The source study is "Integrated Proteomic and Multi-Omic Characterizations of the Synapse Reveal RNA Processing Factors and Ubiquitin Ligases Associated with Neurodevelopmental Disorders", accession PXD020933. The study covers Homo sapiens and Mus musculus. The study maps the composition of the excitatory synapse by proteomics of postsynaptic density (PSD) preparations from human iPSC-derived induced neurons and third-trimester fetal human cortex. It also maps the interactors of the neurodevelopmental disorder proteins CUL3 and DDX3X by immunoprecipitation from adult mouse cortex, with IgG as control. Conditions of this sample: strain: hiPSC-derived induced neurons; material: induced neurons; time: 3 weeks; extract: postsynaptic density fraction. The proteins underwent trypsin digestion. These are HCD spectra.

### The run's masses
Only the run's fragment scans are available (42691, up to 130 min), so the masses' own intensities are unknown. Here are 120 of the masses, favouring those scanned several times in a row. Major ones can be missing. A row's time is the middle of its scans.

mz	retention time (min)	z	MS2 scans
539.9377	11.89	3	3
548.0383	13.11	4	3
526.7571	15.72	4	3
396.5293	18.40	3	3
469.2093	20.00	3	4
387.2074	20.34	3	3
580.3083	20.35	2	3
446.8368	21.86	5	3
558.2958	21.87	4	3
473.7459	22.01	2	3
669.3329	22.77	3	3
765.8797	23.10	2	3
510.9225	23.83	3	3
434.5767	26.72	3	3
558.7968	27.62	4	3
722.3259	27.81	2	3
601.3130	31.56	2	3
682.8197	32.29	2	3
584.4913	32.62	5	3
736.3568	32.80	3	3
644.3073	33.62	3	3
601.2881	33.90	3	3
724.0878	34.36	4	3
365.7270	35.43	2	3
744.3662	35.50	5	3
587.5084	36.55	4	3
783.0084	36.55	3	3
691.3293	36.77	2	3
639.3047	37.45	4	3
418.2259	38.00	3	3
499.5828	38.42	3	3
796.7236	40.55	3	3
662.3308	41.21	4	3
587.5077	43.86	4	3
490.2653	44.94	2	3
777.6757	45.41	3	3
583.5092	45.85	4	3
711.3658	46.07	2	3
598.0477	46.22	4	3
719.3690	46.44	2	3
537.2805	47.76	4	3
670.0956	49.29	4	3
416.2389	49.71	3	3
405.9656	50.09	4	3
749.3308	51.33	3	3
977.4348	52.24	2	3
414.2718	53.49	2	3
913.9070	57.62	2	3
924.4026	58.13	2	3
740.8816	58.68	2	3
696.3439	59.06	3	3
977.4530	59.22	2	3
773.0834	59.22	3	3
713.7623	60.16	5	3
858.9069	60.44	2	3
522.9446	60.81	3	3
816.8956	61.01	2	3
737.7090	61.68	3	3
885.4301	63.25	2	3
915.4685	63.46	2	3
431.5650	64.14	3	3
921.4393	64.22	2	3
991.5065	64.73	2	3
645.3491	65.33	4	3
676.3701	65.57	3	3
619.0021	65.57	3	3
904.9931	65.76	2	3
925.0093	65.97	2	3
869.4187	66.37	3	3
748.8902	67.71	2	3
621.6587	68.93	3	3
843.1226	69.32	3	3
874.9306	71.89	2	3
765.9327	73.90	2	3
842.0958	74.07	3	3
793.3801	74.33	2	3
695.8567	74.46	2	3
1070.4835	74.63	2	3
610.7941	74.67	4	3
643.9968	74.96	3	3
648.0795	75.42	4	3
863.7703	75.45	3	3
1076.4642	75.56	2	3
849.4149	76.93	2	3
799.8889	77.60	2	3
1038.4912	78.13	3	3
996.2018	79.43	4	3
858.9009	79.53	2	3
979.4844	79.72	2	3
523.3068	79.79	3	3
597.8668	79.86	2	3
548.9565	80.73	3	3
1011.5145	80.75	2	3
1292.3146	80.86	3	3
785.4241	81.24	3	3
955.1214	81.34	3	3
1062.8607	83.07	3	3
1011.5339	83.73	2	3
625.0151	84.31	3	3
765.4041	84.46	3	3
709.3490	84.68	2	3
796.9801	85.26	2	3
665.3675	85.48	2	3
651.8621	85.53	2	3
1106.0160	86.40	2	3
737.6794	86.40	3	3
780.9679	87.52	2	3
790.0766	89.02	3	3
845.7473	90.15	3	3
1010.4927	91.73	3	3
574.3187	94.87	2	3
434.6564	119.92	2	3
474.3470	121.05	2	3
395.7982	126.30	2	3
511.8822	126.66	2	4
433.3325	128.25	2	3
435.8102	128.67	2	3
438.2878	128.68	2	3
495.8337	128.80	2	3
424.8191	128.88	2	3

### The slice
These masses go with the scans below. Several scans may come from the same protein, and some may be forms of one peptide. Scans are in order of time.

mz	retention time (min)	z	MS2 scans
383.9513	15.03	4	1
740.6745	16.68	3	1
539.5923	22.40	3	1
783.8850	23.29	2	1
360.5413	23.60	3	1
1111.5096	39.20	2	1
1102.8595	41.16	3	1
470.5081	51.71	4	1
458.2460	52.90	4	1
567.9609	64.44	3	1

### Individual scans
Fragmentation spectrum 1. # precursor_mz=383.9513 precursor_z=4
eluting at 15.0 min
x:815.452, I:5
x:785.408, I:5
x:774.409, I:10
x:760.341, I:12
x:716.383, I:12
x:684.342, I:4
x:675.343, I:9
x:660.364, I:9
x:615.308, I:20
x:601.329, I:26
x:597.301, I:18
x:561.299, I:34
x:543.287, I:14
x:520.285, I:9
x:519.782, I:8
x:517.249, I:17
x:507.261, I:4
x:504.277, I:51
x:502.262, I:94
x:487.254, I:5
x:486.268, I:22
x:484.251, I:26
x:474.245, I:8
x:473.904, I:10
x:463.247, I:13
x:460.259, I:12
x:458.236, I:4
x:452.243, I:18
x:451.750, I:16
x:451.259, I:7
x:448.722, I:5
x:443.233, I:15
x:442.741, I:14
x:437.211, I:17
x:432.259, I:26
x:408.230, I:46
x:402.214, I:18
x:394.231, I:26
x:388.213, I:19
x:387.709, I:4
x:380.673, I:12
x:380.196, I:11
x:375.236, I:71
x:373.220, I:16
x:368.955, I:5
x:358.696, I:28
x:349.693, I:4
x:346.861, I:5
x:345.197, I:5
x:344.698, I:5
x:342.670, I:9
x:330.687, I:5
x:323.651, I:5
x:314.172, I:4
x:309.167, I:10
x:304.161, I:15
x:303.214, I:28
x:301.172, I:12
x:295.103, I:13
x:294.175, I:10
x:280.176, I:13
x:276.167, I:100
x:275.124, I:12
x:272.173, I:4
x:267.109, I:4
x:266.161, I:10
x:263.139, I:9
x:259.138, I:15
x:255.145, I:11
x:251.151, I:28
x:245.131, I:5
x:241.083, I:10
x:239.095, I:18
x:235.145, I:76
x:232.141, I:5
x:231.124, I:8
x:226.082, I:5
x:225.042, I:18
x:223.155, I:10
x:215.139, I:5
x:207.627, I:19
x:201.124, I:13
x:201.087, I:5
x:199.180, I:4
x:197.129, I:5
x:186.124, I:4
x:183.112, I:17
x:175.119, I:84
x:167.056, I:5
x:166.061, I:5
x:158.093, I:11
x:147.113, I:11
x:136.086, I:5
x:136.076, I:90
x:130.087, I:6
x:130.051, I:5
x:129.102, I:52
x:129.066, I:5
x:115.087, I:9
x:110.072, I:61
Potential peptides:
1. LHHELENVEEKR [0.99]
From: Microtubule cross-linking factor 3 (MTCL3, Q5TF21)
Ion assignments:
* 110.072 = H immonium
* 158.093 = y1-NH3
* 175.119 = y1
* 207.627 = y3-H2O++
* 223.155 = a2
* 251.151 = b2
* 303.214 = y2
* 330.687 = y5++
* 380.196 = b6++
* 387.709 = y6++
* 388.213 = b3
* 432.259 = y3
* 437.211 = b7++
* 473.904 = y11+++
* 517.249 = b4
* 543.287 = y4-H2O
* 561.299 = y4
* 660.364 = y5
* 774.409 = y6
Probable co-eluting peptide: HKHIAEVSQEVTR, 4+, precursor 384.21. Ions: b2 266.161, y2 276.167, y3 375.236, y4 504.277, b6 716.383, b7 815.452

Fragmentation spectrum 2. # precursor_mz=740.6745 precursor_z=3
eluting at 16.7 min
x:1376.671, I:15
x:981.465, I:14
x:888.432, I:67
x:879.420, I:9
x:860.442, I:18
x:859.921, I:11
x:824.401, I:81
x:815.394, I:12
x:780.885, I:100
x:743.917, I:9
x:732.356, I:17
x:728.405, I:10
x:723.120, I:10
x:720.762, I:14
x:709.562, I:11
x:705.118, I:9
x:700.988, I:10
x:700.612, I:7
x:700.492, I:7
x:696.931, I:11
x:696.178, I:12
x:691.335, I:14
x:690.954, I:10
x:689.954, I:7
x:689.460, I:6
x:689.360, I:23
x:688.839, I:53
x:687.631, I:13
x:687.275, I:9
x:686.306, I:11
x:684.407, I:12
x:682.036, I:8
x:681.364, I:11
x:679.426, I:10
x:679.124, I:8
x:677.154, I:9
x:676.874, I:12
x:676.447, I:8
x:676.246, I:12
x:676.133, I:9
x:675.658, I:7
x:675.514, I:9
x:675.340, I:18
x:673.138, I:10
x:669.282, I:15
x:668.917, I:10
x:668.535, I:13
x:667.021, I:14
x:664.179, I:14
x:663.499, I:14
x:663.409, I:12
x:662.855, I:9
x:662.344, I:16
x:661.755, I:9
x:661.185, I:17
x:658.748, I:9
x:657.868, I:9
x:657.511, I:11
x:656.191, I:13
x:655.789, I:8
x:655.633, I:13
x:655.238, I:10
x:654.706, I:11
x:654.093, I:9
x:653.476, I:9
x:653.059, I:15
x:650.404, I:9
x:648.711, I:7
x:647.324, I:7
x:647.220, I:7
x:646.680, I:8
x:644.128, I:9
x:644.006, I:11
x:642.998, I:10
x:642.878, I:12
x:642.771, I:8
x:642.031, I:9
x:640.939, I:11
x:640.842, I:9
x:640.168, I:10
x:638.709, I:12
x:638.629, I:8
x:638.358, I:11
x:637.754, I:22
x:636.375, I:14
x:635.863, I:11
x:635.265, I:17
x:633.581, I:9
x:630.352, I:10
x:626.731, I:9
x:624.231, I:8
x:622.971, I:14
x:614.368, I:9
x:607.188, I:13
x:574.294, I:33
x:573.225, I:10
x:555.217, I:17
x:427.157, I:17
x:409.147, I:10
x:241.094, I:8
Potential peptides:
1. GGSGGEGASPSPSSSSAGKTPGTGSR [0.90]
From: Microtubule cross-linking factor 3 (MTCL3, Q5TF21)
Ion assignments:
* 241.094 = b4-H2O
* 427.157 = b6-H2O
* 555.217 = b8-H2O
* 573.225 = b8
* 574.294 = y6
* 675.340 = y7
* 688.839 = y15++
* 732.356 = y16++
* 780.885 = y17++
* 815.394 = y18-H2O++
* 824.401 = y18++
* 859.921 = y19++
* 879.420 = y20-H2O++
* 888.432 = y20++
* 981.465 = y22++
* 1376.671 = y15

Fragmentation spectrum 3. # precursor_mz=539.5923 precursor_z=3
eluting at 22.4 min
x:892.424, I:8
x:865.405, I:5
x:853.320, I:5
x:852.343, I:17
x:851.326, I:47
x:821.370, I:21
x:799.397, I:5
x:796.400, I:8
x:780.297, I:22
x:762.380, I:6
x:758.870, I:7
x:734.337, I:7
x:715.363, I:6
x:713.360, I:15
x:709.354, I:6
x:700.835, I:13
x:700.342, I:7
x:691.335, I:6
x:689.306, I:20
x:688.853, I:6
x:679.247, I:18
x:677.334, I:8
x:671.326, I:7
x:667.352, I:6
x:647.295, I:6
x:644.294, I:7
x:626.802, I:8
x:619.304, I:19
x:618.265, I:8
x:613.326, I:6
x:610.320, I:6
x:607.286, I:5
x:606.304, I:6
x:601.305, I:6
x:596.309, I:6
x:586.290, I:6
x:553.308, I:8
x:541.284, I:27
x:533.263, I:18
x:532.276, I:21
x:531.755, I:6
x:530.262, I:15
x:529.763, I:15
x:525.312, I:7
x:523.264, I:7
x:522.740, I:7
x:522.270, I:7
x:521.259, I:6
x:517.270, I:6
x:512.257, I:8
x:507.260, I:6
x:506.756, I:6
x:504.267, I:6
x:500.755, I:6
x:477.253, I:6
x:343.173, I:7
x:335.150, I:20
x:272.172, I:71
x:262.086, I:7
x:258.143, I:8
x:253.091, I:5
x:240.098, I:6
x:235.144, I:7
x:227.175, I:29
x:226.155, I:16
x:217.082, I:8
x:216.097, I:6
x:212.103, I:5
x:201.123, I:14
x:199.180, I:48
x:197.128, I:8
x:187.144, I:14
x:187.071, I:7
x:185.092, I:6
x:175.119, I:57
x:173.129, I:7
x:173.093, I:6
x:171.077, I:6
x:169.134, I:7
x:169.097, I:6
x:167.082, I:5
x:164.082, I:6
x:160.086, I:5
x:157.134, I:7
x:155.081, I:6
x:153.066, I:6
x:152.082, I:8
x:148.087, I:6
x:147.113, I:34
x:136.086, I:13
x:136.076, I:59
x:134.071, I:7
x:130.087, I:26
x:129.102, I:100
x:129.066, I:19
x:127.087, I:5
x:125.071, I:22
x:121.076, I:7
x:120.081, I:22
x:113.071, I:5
Potential peptides:
1. REGPIGGESDSEEVR [0.90]
From: Microtubule cross-linking factor 3 (MTCL3, Q5TF21)
Ion assignments:
* 175.119 = y1
* 212.103 = b4-NH3++
* 343.173 = b3
* 525.312 = a5
* 532.276 = y4
* 553.308 = b5
* 601.305 = y5-H2O
* 610.320 = b6
* 619.304 = y5
* 667.352 = b7
* 734.337 = y6
* 796.400 = b8
* 821.370 = y7
* 865.405 = b9-H2O

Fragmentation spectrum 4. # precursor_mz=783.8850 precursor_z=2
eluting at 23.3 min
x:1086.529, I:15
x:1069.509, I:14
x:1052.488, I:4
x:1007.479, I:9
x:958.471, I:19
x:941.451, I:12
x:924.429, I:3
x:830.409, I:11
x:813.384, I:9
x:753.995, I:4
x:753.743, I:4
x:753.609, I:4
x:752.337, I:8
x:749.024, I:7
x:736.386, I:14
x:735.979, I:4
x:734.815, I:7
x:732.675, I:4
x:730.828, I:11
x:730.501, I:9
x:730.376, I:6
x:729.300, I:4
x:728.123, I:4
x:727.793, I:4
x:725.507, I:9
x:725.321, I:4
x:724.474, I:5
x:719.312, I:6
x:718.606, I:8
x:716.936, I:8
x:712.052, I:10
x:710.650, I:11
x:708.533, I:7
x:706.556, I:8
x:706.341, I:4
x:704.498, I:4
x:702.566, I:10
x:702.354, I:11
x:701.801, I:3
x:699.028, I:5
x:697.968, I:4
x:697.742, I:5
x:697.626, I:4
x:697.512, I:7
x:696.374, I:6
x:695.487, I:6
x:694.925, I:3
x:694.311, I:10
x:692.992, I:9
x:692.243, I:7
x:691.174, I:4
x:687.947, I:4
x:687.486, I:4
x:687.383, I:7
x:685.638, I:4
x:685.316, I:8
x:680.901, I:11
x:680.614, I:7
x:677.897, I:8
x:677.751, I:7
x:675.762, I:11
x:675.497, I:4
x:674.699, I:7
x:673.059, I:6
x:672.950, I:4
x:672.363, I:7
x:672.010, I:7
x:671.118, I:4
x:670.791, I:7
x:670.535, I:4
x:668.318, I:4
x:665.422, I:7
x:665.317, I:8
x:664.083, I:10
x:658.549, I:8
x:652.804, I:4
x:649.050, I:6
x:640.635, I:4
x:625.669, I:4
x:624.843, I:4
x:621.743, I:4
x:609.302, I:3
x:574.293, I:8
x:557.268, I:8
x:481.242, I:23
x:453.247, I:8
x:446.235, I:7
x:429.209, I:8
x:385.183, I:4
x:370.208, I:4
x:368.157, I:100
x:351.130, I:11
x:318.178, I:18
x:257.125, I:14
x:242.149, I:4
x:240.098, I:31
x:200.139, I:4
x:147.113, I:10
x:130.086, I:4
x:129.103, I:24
Potential peptides:
1. (pyro)-QQQLQQQQQQGNK [0.99]
From: Microtubule cross-linking factor 3 (MTCL3, Q5TF21)
Ion assignments:
* 129.103 = y1-H2O
* 130.086 = y1-NH3
* 147.113 = y1
* 240.098 = b2
* 318.178 = y3
* 351.130 = b3-NH3
* 368.157 = b3
* 370.208 = int. QQL
* 385.183 = int. QQQ
* 429.209 = y4-NH3
* 446.235 = y4
* 453.247 = a4
* 481.242 = b4
* 557.268 = y5-NH3
* 574.293 = y5
* 609.302 = b5
* 702.354 = y6
* 813.384 = y7-NH3
* 830.409 = y7
* 941.451 = y8-NH3
* 958.471 = y8
* 1069.509 = y9-NH3
* 1086.529 = y9

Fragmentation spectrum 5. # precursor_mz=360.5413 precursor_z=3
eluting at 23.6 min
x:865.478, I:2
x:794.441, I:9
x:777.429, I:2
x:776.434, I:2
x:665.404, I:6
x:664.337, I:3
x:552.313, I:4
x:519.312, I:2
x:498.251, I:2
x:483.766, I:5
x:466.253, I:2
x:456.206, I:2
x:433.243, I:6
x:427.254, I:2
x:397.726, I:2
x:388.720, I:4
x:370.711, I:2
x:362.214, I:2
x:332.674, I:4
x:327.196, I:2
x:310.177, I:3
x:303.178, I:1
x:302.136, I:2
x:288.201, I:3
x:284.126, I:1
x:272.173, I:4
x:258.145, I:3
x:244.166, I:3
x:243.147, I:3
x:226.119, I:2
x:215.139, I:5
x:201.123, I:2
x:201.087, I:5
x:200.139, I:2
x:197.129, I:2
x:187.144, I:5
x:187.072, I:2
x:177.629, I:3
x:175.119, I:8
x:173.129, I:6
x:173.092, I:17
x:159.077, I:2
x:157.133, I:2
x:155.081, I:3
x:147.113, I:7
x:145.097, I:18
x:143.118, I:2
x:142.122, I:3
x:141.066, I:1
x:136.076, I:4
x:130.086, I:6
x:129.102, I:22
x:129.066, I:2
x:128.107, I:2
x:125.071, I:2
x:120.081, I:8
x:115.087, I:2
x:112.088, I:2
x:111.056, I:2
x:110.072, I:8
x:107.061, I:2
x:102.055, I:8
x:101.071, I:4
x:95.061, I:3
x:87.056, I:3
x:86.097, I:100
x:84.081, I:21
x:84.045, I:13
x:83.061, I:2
Potential peptides:
1. ITAELNKYK [0.99]
From: Microtubule cross-linking factor 3 (MTCL3, Q5TF21)
Ion assignments:
* 84.045 = E-H2O immonium
* 84.081 = K-NH3 immonium
* 86.097 = L/I immonium
* 87.056 = N immonium
* 102.055 = E immonium
* 129.102 = y1-H2O
* 130.086 = y1-NH3
* 136.076 = Y immonium
* 145.097 = int. TA-CO
* 147.113 = y1
* 155.081 = int. TA-H2O
* 173.092 = int. TA
* 187.144 = a2
* 197.129 = b2-H2O
* 201.087 = int. AE
* 215.139 = b2
* 243.147 = int. NK
* 284.126 = int. TAE-H2O
* 302.136 = int. TAE
* 310.177 = y2
* 388.720 = y6-H2O++
* 397.726 = y6++
* 433.243 = y7++
* 483.766 = y8++
* 552.313 = y4
* 665.404 = y5
* 776.434 = y6-H2O
* 794.441 = y6
* 865.478 = y7

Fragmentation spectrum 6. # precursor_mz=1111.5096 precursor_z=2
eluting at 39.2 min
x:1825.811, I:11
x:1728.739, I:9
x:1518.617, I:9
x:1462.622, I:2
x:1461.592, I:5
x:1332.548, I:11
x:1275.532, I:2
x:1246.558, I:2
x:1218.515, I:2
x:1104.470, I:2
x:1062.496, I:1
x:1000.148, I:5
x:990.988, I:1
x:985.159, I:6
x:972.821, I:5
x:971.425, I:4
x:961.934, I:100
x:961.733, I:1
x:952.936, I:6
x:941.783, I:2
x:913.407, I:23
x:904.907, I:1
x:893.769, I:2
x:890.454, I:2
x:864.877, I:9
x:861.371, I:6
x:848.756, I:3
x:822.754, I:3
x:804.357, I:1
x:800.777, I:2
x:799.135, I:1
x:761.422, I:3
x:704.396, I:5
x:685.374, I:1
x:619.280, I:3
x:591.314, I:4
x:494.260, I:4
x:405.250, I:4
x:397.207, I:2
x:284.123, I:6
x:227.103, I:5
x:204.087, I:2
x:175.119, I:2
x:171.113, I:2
Potential peptides:
1. LGEPPPLGEGGGGGGEGGGAGGGSGER [0.99]
From: Microtubule cross-linking factor 3 (MTCL3, Q5TF21)
Ion assignments:
* 171.113 = b2
* 175.119 = y1
* 227.103 = int. EP
* 284.123 = int. GEP
* 397.207 = b4
* 405.250 = int. PPPL
* 494.260 = b5
* 591.314 = b6
* 619.280 = y7
* 704.396 = b7
* 761.422 = b8
* 804.357 = y10
* 861.371 = y11
* 864.877 = y22++
* 890.454 = b9
* 904.907 = y23-NH3++
* 913.407 = y23++
* 952.936 = y24-H2O++
* 961.934 = y24++
* 1104.470 = y14
* 1218.515 = y16
* 1275.532 = y17
* 1332.548 = y18
* 1461.592 = y19
* 1518.617 = y20
* 1728.739 = y22
* 1825.811 = y23

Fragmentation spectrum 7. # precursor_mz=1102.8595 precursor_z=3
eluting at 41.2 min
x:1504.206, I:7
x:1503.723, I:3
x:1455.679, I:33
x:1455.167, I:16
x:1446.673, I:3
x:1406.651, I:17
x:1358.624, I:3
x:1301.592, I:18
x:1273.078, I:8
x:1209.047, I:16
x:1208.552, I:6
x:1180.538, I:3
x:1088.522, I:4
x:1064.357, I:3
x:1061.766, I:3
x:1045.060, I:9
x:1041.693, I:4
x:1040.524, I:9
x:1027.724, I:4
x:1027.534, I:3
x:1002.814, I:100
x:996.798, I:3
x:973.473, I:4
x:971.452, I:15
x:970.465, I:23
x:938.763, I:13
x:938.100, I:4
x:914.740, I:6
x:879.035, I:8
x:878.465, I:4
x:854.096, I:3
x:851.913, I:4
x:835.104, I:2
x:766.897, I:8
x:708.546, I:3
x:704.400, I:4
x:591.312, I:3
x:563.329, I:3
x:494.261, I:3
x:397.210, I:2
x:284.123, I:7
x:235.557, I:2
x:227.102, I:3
Potential peptides:
1. LGEPPPLGEGGGGGGEGGGAGGGSGEREGGAPQPPPPR selected as M+1 [0.60]
From: Microtubule cross-linking factor 3 (MTCL3, Q5TF21), if the peptide is right
Ion assignments:
* 284.123 = int. GEP
* 397.210 = b4
* 494.261 = b5
* 563.329 = y5
* 591.312 = b6
* 704.400 = b7
* 851.913 = y18++
* 1208.552 = y29++
* 1209.047 = y29++ isotope
* 1273.078 = y30++
* 1301.592 = y31++
* 1406.651 = y33++
* 1446.673 = y34-NH3++
* 1455.167 = y34++
* 1455.679 = y34++ isotope
* 1503.723 = y35++

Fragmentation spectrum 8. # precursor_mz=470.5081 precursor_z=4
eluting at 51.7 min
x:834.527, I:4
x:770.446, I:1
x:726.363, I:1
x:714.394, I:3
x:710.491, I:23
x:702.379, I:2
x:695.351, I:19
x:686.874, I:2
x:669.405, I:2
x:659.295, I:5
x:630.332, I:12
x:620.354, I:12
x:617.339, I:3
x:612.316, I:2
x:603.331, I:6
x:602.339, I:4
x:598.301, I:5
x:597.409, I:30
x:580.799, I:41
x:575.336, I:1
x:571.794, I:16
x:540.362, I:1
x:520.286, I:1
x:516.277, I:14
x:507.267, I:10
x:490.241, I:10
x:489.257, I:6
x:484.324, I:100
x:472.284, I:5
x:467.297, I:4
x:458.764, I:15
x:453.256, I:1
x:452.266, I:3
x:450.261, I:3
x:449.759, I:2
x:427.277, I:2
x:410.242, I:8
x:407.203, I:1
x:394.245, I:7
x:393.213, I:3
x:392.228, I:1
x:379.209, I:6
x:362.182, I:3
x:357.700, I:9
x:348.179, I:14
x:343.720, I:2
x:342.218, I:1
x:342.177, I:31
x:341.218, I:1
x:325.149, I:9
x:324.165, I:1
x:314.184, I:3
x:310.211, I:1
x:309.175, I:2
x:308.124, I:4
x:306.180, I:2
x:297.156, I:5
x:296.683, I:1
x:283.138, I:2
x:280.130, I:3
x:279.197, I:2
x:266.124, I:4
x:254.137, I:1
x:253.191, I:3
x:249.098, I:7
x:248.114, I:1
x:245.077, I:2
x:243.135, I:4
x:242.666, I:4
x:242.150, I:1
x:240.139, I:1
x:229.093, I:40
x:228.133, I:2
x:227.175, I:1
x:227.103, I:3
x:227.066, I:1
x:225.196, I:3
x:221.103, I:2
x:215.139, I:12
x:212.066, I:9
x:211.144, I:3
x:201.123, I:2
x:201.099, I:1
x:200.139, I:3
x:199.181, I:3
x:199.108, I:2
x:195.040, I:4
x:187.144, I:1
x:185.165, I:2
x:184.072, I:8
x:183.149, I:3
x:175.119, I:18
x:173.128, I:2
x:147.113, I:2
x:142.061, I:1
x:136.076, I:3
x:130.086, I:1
Potential peptides:
1. QHLQLVEDETELLRR [0.99]
From: Microtubule cross-linking factor 3 (MTCL3, Q5TF21)
Ion assignments:
* 175.119 = y1
* 248.114 = b2-H2O
* 249.098 = b2-NH3
* 254.137 = b4++
* 266.124 = b2
* 279.197 = y4++
* 306.180 = y7+++
* 341.218 = int. QLV
* 343.720 = y5++
* 362.182 = b3-NH3
* 379.209 = b3
* 394.245 = y6++
* 427.277 = y3-NH3
* 449.759 = y7-H2O++
* 458.764 = y7++
* 489.257 = b4-H2O
* 490.241 = b4-NH3
* 507.267 = b4
* 516.277 = y8++
* 540.362 = y4-NH3
* 571.794 = y9-H2O++
* 580.799 = y9++
* 602.339 = b5-H2O
* 603.331 = b5-NH3
* 620.354 = b5
* 630.332 = y10++
* 669.405 = y5-NH3
* 686.874 = y11++
* 770.446 = y6-NH3

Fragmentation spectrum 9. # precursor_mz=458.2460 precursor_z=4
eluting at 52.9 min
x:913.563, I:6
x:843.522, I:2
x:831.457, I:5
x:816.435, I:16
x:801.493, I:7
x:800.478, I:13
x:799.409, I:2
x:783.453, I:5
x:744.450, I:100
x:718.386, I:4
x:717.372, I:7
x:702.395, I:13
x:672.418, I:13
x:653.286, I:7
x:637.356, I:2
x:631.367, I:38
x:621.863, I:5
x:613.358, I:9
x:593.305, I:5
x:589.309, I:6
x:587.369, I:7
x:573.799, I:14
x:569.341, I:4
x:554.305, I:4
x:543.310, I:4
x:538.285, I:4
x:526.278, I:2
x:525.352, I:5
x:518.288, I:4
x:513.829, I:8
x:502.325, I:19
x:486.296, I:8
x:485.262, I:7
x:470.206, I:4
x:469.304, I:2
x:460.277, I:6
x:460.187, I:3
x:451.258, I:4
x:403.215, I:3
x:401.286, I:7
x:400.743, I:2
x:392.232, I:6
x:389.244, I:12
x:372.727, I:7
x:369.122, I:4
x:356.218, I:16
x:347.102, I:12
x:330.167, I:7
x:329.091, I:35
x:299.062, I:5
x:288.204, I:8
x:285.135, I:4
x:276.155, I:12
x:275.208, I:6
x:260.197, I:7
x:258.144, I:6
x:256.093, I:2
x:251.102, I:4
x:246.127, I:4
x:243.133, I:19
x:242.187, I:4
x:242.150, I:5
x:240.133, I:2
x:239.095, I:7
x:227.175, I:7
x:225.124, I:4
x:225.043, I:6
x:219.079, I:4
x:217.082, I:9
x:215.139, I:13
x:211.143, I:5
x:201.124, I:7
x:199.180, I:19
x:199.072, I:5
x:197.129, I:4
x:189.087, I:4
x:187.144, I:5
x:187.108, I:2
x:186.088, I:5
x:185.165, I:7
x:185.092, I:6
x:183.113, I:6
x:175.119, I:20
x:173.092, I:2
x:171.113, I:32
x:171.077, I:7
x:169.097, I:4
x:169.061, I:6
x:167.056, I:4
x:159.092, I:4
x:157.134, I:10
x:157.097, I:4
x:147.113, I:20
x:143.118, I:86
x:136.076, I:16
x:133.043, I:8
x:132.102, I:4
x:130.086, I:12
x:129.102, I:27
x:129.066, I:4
Potential peptides:
1. EGC(cam)LQSELIQFHLKK [0.99]
From: Microtubule cross-linking factor 3 (MTCL3, Q5TF21)
Ion assignments:
* 129.102 = y1-H2O
* 130.086 = y1-NH3
* 133.043 = C(cam) immonium
* 147.113 = y1
* 169.061 = b2-H2O
* 275.208 = y2
* 329.091 = b3-H2O
* 347.102 = b3
* 392.232 = y6-NH3++
* 400.743 = y6++
* 460.187 = b4
* 513.829 = y8++
* 525.352 = y4
* 569.341 = y9-H2O++
* 621.863 = y10++
* 672.418 = y5
* 783.453 = y6-NH3
* 800.478 = y6
* 913.563 = y7

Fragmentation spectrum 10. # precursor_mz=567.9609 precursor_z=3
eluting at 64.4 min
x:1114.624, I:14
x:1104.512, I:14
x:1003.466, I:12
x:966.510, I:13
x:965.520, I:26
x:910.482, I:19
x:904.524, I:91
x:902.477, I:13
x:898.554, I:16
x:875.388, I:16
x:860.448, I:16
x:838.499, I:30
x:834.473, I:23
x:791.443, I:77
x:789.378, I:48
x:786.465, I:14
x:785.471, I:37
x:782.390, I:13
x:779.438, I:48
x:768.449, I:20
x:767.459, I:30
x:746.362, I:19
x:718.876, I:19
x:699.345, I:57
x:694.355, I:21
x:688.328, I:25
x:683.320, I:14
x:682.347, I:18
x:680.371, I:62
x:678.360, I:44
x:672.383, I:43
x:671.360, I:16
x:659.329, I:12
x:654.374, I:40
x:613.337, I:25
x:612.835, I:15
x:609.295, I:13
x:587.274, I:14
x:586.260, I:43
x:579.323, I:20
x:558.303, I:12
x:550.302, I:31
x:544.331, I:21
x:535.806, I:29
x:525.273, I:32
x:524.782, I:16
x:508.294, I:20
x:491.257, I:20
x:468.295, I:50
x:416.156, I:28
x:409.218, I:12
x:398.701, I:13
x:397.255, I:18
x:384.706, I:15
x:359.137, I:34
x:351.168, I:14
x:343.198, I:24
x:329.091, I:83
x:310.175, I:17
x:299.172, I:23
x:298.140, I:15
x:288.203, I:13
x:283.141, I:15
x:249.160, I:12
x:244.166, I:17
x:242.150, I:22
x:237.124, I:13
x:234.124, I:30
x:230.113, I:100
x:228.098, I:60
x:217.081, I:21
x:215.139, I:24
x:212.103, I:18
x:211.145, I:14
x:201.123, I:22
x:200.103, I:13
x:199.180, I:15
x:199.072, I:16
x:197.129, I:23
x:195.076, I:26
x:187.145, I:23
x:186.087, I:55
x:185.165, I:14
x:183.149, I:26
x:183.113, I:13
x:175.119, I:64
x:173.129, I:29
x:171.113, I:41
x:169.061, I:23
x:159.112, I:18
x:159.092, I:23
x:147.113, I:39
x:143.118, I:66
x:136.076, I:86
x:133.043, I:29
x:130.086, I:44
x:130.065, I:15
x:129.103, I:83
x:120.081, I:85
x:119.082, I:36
Relative to scan 9, the neutral mass is about 128.09 Da lighter. Shared peaks include that scan's y1. Moved by the same mass: that scan's y4 to 397.255 (y3 here), y5 to 544.331 (y4 here), y6 to 672.383 (y5 here), y7 to 785.471 (y6 here).
Potential peptides:
1. EGC(cam)LQSELIQFHLK [0.99]
From: Microtubule cross-linking factor 3 (MTCL3, Q5TF21)
Ion assignments:
* 120.081 = F immonium
* 129.103 = y1-H2O
* 130.086 = y1-NH3
* 133.043 = C(cam) immonium
* 147.113 = y1
* 169.061 = b2-H2O
* 329.091 = b3-H2O
* 397.255 = y3
* 544.331 = y4
* 612.835 = y10-H2O++
* 613.337 = y10-NH3++
* 672.383 = y5
* 768.449 = y6-NH3
* 785.471 = y6
* 898.554 = y7
* 1114.624 = y9

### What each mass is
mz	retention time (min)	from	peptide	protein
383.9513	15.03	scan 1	LHHELENVEEKR	MTCL3
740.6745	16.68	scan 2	GGSGGEGASPSPSSSSAGKTPGTGSR	MTCL3
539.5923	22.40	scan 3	REGPIGGESDSEEVR	MTCL3
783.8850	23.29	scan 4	(pyro)-QQQLQQQQQQGNK	MTCL3
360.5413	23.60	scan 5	ITAELNKYK	MTCL3
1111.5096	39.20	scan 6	LGEPPPLGEGGGGGGEGGGAGGGSGER	MTCL3
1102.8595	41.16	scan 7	LGEPPPLGEGGGGGGEGGGAGGGSGEREGGAPQPPPPR selected as M+1 (uncertain)	MTCL3, if the peptide is right
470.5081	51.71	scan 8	QHLQLVEDETELLRR	MTCL3
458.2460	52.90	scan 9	EGC(cam)LQSELIQFHLKK	MTCL3
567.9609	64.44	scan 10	EGC(cam)LQSELIQFHLK	MTCL3

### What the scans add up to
- Scans 1, 2, 3, 4, 5, 6, 8, 9 and 10: 9 peptides of Microtubule cross-linking factor 3 (MTCL3, Q5TF21). These scans cover residues 72-84, 157-183, 207-232, 252-266, 451-462, 647-661, 673-681 and 773-787 of its 947 residues. Scan 7 may belong here too.